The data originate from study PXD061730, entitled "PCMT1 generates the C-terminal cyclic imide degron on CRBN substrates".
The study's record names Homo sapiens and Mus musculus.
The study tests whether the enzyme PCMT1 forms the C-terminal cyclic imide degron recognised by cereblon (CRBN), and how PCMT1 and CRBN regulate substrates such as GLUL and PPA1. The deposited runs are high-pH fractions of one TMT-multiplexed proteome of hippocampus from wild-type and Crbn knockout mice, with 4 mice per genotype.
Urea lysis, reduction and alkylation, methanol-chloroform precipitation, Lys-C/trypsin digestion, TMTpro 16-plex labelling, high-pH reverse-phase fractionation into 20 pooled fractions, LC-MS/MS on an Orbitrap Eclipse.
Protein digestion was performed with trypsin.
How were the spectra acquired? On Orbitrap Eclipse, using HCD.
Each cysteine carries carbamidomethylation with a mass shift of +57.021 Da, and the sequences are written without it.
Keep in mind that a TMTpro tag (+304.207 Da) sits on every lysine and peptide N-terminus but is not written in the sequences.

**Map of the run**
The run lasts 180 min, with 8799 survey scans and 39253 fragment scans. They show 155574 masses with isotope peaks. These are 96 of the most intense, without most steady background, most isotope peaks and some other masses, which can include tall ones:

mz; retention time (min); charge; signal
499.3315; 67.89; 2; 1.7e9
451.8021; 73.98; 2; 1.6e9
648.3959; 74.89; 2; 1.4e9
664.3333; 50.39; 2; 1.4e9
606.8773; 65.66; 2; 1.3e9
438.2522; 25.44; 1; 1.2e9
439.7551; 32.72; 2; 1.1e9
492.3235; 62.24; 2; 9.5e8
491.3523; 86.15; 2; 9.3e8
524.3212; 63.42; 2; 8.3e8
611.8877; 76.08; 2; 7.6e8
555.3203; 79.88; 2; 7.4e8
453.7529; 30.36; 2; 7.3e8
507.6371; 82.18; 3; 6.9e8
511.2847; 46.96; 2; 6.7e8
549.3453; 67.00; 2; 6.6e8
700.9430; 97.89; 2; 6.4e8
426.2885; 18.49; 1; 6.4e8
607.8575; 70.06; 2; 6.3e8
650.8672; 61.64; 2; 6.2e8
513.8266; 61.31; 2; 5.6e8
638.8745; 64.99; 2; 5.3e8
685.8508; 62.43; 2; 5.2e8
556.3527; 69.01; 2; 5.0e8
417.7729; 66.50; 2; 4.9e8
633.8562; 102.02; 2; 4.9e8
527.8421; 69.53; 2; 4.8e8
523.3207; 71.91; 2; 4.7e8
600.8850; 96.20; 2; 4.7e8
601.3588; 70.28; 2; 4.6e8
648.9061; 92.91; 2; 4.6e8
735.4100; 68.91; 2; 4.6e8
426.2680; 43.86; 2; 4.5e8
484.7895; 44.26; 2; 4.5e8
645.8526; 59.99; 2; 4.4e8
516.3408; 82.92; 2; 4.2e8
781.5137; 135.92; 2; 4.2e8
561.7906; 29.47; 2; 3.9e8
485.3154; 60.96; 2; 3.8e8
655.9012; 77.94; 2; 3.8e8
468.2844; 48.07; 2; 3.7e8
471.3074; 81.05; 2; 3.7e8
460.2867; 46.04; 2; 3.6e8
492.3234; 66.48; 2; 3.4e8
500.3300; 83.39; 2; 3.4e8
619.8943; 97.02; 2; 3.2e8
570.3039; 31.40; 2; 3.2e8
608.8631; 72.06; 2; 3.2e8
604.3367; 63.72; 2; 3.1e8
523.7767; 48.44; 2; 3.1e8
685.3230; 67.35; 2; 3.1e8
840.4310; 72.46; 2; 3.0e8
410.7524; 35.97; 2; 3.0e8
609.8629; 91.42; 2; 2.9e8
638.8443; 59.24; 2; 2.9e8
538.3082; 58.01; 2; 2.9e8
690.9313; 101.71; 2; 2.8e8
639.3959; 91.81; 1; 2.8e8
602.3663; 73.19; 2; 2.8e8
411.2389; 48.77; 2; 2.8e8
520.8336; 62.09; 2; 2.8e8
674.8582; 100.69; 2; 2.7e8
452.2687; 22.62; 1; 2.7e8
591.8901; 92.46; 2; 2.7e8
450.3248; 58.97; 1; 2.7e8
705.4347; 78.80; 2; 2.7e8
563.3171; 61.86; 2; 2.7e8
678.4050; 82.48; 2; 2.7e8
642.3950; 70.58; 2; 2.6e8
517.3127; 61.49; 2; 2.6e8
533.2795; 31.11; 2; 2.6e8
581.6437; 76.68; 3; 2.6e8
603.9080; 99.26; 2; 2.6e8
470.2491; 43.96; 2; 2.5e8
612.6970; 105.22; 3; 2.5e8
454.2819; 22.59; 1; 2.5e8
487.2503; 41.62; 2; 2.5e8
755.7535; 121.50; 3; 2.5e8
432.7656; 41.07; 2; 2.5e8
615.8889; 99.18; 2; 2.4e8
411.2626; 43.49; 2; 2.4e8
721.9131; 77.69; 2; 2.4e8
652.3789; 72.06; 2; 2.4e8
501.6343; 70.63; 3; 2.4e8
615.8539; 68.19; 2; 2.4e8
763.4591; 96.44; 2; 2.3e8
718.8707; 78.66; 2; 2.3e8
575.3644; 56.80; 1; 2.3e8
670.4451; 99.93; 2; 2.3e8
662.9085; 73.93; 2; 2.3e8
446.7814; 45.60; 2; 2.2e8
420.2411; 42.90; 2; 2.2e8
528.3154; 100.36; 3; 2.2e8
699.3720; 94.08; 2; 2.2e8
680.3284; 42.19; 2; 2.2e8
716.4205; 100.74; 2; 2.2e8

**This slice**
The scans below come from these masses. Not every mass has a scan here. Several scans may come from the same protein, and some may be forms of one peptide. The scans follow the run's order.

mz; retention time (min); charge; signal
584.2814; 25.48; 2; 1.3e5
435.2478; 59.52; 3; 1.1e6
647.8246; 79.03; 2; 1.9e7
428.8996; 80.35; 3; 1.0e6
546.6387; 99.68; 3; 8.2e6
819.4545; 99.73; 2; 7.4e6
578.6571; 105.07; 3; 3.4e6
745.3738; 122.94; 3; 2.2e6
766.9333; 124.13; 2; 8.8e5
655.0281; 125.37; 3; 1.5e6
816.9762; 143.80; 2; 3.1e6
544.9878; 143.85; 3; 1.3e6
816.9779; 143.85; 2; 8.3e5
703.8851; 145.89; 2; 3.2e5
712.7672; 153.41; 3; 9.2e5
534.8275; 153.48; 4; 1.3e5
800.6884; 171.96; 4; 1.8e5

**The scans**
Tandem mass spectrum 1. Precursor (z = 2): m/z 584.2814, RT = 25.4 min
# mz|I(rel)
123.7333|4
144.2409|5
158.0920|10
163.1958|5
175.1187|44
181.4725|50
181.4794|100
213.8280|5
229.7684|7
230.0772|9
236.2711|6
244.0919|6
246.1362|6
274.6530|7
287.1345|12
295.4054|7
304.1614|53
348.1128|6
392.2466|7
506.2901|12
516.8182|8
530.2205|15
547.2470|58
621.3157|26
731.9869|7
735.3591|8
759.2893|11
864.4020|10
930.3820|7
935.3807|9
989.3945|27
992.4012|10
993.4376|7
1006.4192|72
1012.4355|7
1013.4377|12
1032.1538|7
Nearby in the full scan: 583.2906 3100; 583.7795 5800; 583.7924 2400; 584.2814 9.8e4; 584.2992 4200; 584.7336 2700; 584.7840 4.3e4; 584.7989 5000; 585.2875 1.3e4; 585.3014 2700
Match: SNDNEER (prob. 99%)
From: Sister chromatid cohesion protein PDS5 homolog B (Pds5b, Q4VA53)
Fragment assignments:
y1-NH3 158.0920
y1 175.1187
int ND 230.0772
int NE 244.0919
y2-NH3 287.1345
y2 304.1614
b1 392.2466
b2 506.2901
y4-NH3 530.2205
y4 547.2470
b3 621.3157
b4 735.3591
y6-NH3 759.2893
b5 864.4020
b6 993.4376

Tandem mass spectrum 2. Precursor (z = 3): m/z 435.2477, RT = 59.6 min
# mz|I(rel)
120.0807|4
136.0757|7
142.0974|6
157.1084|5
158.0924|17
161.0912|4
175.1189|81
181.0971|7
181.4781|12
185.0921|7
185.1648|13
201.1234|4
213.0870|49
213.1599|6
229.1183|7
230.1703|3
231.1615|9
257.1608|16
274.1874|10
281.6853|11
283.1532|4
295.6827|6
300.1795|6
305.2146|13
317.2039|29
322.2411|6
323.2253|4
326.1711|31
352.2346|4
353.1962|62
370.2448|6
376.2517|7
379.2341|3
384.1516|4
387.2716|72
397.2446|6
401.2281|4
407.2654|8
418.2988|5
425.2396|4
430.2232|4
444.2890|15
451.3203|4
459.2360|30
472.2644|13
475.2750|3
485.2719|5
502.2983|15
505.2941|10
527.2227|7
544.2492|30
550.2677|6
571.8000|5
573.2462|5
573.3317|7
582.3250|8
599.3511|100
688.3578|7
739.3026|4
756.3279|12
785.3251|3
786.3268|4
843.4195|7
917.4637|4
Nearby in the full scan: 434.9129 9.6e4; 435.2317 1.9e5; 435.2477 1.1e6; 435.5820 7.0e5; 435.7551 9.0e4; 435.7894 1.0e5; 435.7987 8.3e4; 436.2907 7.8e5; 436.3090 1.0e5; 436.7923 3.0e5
Match: REDPDLVR (prob. 99%)
From: a variant or close relative of Sister chromatid cohesion protein PDS5 homolog B (Pds5b, Q4VA53)
Fragment assignments:
y1-H2O 157.1084
y1-NH3 158.0924
y1 175.1189
int DP-CO 185.0921
int LV-CO 185.1648
int DL-CO 201.1234
int DP 213.0870
int LV 213.1599
int DL 229.1183
b1^2 231.1615
y2-NH3 257.1608
y2 274.1874
b2^2 295.6827
y5^2 300.1795
cleaved tag 305.2146
int PDL 326.1711
b3^2 353.1962
y3-NH3 370.2448
y3 387.2716
int PDLV 425.2396
b5^2 459.2360
y4-NH3 485.2719
y4 502.2983
b2-NH3 573.3317
y5-NH3 582.3250
y5 599.3511
b3-NH3 688.3578
y7 843.4195
b5 917.4637

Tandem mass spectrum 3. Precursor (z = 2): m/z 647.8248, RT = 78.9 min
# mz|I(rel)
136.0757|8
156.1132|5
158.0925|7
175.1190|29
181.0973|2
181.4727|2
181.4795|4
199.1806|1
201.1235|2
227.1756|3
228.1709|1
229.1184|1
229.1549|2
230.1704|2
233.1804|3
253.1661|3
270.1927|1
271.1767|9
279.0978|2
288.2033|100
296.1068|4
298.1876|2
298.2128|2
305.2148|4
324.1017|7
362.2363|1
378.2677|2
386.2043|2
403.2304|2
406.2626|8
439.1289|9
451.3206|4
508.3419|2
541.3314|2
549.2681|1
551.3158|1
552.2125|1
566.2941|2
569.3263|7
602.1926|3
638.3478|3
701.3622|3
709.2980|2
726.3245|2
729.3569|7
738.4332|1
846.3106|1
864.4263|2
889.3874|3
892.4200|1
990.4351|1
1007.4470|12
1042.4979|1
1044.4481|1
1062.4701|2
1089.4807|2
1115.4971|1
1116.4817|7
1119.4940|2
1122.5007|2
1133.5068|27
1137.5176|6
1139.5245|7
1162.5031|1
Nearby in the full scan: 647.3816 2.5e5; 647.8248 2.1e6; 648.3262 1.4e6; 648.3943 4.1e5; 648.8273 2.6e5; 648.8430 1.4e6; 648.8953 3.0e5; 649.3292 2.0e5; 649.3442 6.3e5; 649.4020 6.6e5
Match: TYCYDLR (prob. 99%)
From: Mitochondrial carrier homolog 2 (Mtch2, Q791V5)
Fragment assignments:
Y immonium 136.0757
y1-NH3 158.0925
y1 175.1190
int DL-CO 201.1235
int DL 229.1184
y2-H2O 270.1927
y2-NH3 271.1767
int YD 279.0978
y2 288.2033
int YC-CO 296.1068
cleaved tag 305.2148
int YC 324.1017
a1 378.2677
y3-NH3 386.2043
y3 403.2304
b1 406.2626
int CYD 439.1289
a2 541.3314
y4-NH3 549.2681
b2-H2O 551.3158
int CYDL 552.2125
y4 566.2941
b2 569.3263
int YCYD 602.1926
a3 701.3622
y5-NH3 709.2980
y5 726.3245
b3 729.3569
a4 864.4263
y6 889.3874
b4 892.4200
b5 1007.4470

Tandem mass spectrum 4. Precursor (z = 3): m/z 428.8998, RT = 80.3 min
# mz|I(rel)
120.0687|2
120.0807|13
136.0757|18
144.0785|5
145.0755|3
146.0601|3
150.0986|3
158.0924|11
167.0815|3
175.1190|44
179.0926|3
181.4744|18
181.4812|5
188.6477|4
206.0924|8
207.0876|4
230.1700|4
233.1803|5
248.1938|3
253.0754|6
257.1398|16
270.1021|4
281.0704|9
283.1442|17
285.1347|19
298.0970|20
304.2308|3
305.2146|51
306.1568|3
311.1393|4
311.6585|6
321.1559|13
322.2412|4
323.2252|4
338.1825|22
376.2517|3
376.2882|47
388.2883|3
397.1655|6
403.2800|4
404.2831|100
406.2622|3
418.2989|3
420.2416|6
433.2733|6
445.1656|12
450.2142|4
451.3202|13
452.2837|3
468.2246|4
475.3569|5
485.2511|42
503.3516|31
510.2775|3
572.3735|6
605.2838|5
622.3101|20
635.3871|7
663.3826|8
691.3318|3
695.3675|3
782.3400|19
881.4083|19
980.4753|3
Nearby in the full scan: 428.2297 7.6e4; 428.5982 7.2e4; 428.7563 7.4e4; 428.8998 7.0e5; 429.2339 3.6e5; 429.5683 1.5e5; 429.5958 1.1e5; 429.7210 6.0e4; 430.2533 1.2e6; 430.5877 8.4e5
Match: VVCHFYR (prob. 99%)
From: Thioredoxin domain-containing protein 9 (Txndc9, Q9CQ79)
Fragment assignments:
F immonium 120.0807
Y immonium 136.0757
y1-NH3 158.0924
y1 175.1190
int HF-CO 257.1398
int CH-CO 270.1021
int FY-CO 283.1442
int HF 285.1347
int CH 298.0970
cleaved tag 305.2146
int FY 311.1393
y4^2 311.6585
y2-NH3 321.1559
y2 338.1825
a1 376.2882
int VCH 397.1655
b1 404.2831
int CHF 445.1656
y3-NH3 468.2246
a2 475.3569
y3 485.2511
b2 503.3516
y4-NH3 605.2838
y4 622.3101
a3 635.3871
b3 663.3826
y5 782.3400
y6 881.4083

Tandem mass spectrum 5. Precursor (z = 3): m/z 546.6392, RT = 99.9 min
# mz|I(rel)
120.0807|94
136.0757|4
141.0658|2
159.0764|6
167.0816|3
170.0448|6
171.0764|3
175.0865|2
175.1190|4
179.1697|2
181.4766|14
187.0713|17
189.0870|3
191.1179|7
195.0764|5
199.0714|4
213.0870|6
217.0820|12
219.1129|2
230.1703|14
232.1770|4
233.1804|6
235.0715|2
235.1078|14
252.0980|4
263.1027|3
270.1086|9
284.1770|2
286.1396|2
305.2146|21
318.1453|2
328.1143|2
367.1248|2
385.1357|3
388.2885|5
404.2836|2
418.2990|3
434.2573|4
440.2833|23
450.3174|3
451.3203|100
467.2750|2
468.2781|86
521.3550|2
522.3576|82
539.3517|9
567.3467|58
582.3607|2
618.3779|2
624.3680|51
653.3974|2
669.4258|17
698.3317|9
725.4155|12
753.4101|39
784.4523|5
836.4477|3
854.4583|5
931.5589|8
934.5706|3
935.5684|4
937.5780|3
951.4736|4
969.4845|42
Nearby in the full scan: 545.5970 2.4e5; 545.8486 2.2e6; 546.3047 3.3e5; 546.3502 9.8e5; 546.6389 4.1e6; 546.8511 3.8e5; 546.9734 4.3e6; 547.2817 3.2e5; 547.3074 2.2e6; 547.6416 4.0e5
Match: YVGETDFAK (prob. 99%)
From: CAP-Gly domain-containing linker protein 2 (Clip2, Q9Z0H8)
Fragment assignments:
F immonium 120.0807
Y immonium 136.0757
int GE-CO 159.0764
int GE 187.0713
int TD-CO 189.0870
int FA-CO 191.1179
int TD-H2O 199.0714
int TD 217.0820
int FA 219.1129
int DF-CO 235.1078
int DF 263.1027
int VGE 286.1396
cleaved tag 305.2146
a1 440.2833
y1 451.3203
b1 468.2781
y2 522.3576
a2 539.3517
b2 567.3467
b3 624.3680
y3 669.4258
a4 725.4155
b4 753.4101
y4 784.4523
b5-H2O 836.4477
b5 854.4583
b6-H2O 951.4736
b6 969.4845

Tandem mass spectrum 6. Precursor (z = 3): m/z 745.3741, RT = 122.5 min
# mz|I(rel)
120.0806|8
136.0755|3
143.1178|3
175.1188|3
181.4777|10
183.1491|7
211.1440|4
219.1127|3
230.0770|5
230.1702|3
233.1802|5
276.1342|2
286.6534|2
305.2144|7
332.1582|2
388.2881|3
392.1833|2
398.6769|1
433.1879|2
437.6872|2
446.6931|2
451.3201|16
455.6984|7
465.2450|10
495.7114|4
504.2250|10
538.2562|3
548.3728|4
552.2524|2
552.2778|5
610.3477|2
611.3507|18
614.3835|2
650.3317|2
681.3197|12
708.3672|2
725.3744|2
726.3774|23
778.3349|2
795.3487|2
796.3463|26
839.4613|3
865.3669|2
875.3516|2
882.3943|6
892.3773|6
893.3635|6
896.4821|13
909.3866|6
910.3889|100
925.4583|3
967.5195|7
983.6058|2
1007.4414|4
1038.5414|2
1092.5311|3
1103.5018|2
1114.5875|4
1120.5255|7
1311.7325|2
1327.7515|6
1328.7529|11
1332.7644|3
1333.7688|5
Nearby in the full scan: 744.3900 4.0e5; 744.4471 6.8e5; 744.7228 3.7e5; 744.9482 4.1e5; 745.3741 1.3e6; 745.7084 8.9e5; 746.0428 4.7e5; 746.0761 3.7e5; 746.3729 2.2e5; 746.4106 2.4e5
Match: CSEDNPLFAGIDCK (prob. 99%)
From: Sarcoplasmic/endoplasmic reticulum calcium ATPase 3 (Atp2a3, Q64518)
Fragment assignments:
F immonium 120.0806
int PL-CO 183.1491
int PL 211.1440
int FA 219.1127
int DN 230.0770
int FAG 276.1342
cleaved tag 305.2144
y1 451.3201
b1 465.2450
b2 552.2778
y2 611.3507
b3 681.3197
y3-H2O 708.3672
y3 726.3774
b4-H2O 778.3349
b4 796.3463
y4 839.4613
a5 882.3943
b5-H2O 892.3773
b5-NH3 893.3635
y5 896.4821
b5 910.3889
y6 967.5195
b6 1007.4414
a7 1092.5311
b7-NH3 1103.5018
y7 1114.5875
b7 1120.5255

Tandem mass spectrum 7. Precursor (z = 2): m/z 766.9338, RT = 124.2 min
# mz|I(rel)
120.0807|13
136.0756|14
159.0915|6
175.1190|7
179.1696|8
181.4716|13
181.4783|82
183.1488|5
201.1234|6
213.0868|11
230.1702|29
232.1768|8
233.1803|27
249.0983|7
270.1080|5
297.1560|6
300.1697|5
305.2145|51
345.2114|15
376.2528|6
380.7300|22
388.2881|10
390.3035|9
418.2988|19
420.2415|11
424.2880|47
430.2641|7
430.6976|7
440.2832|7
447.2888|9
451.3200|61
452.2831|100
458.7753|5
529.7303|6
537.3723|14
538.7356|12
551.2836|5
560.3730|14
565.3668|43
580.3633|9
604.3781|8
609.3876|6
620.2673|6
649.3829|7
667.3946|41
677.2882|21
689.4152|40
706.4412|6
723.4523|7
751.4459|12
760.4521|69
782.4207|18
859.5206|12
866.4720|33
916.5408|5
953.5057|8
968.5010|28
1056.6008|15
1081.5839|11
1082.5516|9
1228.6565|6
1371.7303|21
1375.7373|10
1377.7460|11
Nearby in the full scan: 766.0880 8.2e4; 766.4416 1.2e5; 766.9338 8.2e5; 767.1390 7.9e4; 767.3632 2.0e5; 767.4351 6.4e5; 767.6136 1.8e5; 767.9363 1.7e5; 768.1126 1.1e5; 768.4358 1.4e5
Match: IFWDSEK (prob. 75%)
Fragment assignments:
F immonium 120.0807
W immonium 159.0915
cleaved tag 305.2145
a1 390.3035
b1 418.2988
y1 451.3200
a2 537.3723
b2 565.3668
y2 580.3633
y3-H2O 649.3829
y3 667.3946
a3 723.4523
b3 751.4459
y4 782.4207
b4 866.4720
b5 953.5057
y5 968.5010
b6 1082.5516
Another precursor seems to contribute: AALEAVGGTVVLE, charge 2, m/z 766.95; its peaks: b2 447.2888, b3 560.3730, b4 689.4152, b5 760.4521, b6 859.5206, b7 916.5408

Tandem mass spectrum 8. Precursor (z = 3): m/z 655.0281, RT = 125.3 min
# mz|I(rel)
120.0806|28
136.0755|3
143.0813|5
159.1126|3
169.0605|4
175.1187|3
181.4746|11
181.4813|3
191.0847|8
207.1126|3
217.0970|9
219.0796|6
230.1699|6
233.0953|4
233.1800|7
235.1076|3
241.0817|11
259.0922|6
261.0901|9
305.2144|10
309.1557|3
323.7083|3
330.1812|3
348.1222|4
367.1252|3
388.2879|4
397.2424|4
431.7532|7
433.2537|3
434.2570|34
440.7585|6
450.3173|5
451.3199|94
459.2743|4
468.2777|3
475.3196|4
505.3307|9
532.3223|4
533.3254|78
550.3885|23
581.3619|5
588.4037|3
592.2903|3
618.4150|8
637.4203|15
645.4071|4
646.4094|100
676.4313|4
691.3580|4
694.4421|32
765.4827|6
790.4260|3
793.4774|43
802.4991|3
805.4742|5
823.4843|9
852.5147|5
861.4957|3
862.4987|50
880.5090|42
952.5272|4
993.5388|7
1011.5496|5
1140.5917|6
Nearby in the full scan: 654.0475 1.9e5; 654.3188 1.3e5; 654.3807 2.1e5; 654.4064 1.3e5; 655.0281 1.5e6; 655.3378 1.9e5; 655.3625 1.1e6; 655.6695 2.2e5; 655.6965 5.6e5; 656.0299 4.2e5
Match: EVIFSMEEGSVK (prob. 99%)
From: Isoform 3 of Echinoderm microtubule-associated protein-like 2 (Eml2, Q7TNG5-3) (or a close relative)
Fragment assignments:
F immonium 120.0806
int SM-CO 191.0847
int FS-CO 207.1126
int FS-H2O 217.0970
int SM 219.0796
int ME-CO 233.0953
int FS 235.1076
int EE-H2O 241.0817
int EE 259.0922
int ME 261.0901
cleaved tag 305.2144
int SME 348.1222
b1 434.2570
y1 451.3199
a2 505.3307
b2 533.3254
y2 550.3885
a3 618.4150
y3 637.4203
b3 646.4094
y4-H2O 676.4313
y4 694.4421
a4 765.4827
b4 793.4774
y5-H2O 805.4742
y5 823.4843
a5 852.5147
b5-H2O 862.4987
b5 880.5090
y6 952.5272
b6-H2O 993.5388
b6 1011.5496
b7 1140.5917

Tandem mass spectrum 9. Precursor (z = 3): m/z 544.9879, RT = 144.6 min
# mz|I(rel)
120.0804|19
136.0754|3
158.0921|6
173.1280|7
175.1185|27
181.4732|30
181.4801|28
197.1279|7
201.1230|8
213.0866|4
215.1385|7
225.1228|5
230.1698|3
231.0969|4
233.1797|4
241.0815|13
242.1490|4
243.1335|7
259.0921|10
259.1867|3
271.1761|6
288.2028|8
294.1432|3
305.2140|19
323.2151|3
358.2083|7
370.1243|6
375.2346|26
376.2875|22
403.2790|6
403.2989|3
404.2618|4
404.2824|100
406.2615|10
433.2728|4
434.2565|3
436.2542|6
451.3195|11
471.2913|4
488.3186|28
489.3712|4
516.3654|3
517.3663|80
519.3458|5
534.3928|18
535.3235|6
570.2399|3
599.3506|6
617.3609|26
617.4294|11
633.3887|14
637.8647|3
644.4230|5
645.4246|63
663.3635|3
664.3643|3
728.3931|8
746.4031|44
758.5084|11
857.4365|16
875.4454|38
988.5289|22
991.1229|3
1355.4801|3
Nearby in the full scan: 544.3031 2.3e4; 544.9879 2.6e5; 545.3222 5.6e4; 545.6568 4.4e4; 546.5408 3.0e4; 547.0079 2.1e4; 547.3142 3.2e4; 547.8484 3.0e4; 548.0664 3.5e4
Match: VLQLEEELSLR (prob. 99%)
From: CAP-Gly domain-containing linker protein 2 (Clip2, Q9Z0H8)
Fragment assignments:
y1-NH3 158.0921
int LS-CO 173.1280
y1 175.1185
int LS 201.1230
int LE-CO 215.1385
int LE-H2O 225.1228
int EE-CO 231.0969
int EE-H2O 241.0815
int LQ 242.1490
int LE 243.1335
int EE 259.0921
y2-NH3 271.1761
y2 288.2028
cleaved tag 305.2140
y3-NH3 358.2083
y3 375.2346
a1 376.2875
b1 404.2824
y4-NH3 471.2913
y4 488.3186
a2 489.3712
b2 517.3663
y5-H2O 599.3506
y5 617.3609
a3 617.4294
b3 645.4246
y6-H2O 728.3931
y6 746.4031
b4 758.5084
y7-H2O 857.4365
y7 875.4454
y8 988.5289

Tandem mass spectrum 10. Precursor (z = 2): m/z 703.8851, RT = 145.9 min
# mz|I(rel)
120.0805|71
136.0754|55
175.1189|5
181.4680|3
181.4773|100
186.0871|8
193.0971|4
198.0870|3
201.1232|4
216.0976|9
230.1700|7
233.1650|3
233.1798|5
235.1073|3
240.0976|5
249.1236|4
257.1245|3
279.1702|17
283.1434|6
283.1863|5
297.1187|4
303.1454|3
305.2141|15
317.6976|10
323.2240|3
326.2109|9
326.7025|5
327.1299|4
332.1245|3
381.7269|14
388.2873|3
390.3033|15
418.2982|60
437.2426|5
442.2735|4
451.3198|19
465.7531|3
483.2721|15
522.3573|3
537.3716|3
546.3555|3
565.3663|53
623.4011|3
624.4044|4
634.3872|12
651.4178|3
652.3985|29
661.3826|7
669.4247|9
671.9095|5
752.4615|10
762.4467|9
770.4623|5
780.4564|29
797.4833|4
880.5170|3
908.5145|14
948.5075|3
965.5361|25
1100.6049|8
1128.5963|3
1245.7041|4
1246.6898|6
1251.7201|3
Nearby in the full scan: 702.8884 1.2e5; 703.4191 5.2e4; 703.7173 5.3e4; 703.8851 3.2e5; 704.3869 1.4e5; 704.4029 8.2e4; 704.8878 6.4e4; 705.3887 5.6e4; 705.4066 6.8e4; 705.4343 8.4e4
Match: LFSQQGYFL (prob. 99%)
From: Fibroblast growth factor 12 (Fgf12, P61329)
Fragment assignments:
F immonium 120.0805
Y immonium 136.0754
int QG 186.0871
int SQ-H2O 198.0870
int SQ 216.0976
int FS 235.1073
int QQ 257.1245
y2 279.1702
cleaved tag 305.2141
a1 390.3033
b1 418.2982
a2 537.3716
b2 565.3663
a3 624.4044
b3-H2O 634.3872
b3 652.3985
a4 752.4615
b4-H2O 762.4467
b4 780.4564
a5 880.5170
b5 908.5145
b6-NH3 948.5075
b6 965.5361
a7 1100.6049
b7 1128.5963

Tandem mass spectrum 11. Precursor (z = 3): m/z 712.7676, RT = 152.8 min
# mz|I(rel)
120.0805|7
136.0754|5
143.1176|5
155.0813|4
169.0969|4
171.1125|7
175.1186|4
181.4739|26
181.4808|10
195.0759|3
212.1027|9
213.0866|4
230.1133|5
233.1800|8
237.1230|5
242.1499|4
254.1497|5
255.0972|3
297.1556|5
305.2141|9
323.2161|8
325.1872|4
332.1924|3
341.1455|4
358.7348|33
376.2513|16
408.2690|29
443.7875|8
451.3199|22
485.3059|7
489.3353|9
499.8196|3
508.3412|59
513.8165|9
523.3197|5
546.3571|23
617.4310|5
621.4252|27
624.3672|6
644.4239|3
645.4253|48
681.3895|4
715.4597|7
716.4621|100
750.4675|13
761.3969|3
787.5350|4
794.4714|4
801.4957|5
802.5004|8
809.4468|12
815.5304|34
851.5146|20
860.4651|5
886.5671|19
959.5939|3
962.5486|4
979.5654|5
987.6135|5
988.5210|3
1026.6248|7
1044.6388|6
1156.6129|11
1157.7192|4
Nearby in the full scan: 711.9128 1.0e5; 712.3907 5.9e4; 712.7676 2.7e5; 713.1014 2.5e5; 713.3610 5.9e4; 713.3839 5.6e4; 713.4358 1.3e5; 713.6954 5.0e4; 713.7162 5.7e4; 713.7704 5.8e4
Match: ALGVAVATGLQTELGK (prob. 99%)
From: Sarcoplasmic/endoplasmic reticulum calcium ATPase 3 (Atp2a3, Q64518)
Fragment assignments:
int LG-CO 143.1176
int LG 171.1125
int QT-H2O 212.1027
int QT 230.1133
int LQ 242.1499
cleaved tag 305.2141
b1 376.2513
y1 451.3199
b2 489.3353
y2 508.3412
b3 546.3571
a4 617.4310
y3 621.4252
b4 645.4253
b5 716.4621
y4 750.4675
a6 787.5350
b6 815.5304
y5 851.5146
b7 886.5671
y6-NH3 962.5486
y6 979.5654
b8 987.6135
b9-H2O 1026.6248
b9 1044.6388
b10 1157.7192
Another precursor seems to contribute: AFTGQVAPAQVLEALCR, charge 3, m/z 712.39; its peaks: y1 175.1186, b2 523.3197, b3 624.3672, b4 681.3895, y6 761.3969, b5 809.4468, y7 860.4651, y8 988.5210, y10 1156.6129

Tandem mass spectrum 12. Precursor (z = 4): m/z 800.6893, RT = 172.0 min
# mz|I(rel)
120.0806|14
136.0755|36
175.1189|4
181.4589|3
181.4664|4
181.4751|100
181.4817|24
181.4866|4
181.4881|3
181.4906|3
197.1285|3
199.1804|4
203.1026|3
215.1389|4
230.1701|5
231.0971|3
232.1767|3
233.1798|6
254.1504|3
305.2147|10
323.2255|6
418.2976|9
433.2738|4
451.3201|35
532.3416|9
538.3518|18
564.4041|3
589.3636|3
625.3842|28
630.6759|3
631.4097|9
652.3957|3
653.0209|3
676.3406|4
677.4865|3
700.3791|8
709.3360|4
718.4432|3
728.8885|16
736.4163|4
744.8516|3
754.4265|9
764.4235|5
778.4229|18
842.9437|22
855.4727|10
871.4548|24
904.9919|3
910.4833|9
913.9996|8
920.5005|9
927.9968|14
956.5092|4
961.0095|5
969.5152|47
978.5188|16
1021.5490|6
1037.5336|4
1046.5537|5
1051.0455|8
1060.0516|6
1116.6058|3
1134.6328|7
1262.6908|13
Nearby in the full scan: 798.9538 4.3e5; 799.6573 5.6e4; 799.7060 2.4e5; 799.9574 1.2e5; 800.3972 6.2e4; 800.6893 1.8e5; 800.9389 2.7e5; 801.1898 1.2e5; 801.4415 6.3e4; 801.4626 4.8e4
Match: LNVSSDTIQHGVEGLTYLLTESSK (prob. 99%)
From: COMM domain-containing protein 2 (Commd2, Q8BXC6)
Fragment assignments:
Y immonium 136.0755
int TI-H2O 197.1285
int TE-CO 203.1026
int TI 215.1389
int TE 231.0971
cleaved tag 305.2147
b1 418.2976
y1 451.3201
b2 532.3416
y2 538.3518
y3 625.3842
b3 631.4097
b10^2 700.3791
b4 718.4432
b11^2 728.8885
y4-H2O 736.4163
y4 754.4265
b12^2 778.4229
b13^2 842.9437
y5 855.4727
b14^2 871.4548
b6 920.5005
b15^2 927.9968
y15-NH3^2 961.0095
b16^2 978.5188
b7 1021.5490
b17-H2O^2 1051.0455
b17^2 1060.0516
b8 1134.6328
b9 1262.6908

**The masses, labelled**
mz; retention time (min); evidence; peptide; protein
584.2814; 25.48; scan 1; SNDNEER; Pds5b
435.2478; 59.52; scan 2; REDPDLVR; a variant or close relative of Pds5b
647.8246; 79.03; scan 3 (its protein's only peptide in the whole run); TYCYDLR; Mtch2 (rests on one peptide)
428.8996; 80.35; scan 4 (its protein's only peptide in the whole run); VVCHFYR; Txndc9 (rests on one peptide)
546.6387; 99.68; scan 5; YVGETDFAK; Clip2
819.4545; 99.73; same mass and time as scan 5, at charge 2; YVGETDFAK; Clip2
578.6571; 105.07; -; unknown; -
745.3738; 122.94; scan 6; CSEDNPLFAGIDCK; Atp2a3
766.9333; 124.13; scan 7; IFWDSEK (uncertain); -
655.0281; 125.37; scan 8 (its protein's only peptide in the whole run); EVIFSMEEGSVK; Eml2 (or a close relative) (rests on one peptide)
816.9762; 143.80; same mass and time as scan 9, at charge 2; VLQLEEELSLR; Clip2
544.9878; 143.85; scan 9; VLQLEEELSLR; Clip2
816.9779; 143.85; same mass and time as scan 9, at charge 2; VLQLEEELSLR; Clip2
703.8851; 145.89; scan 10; LFSQQGYFL; Fgf12
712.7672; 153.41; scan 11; ALGVAVATGLQTELGK; Atp2a3
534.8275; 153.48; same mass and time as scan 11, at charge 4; ALGVAVATGLQTELGK; Atp2a3
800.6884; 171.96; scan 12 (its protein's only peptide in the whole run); LNVSSDTIQHGVEGLTYLLTESSK; Commd2 (rests on one peptide)

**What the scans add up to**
- Scans 1 and 2: 2 peptides of Sister chromatid cohesion protein PDS5 homolog B (Pds5b, Q4VA53) or of its close relatives.
- Scans 5 and 9: 2 peptides of CAP-Gly domain-containing linker protein 2 (Clip2, Q9Z0H8). These scans cover residues 238-246 and 506-516 of its 1047 residues.
- Scans 6 and 11: 2 peptides of Sarcoplasmic/endoplasmic reticulum calcium ATPase 3 (Atp2a3, Q64518). These scans cover residues 219-234 and 876-889 of its 999 residues.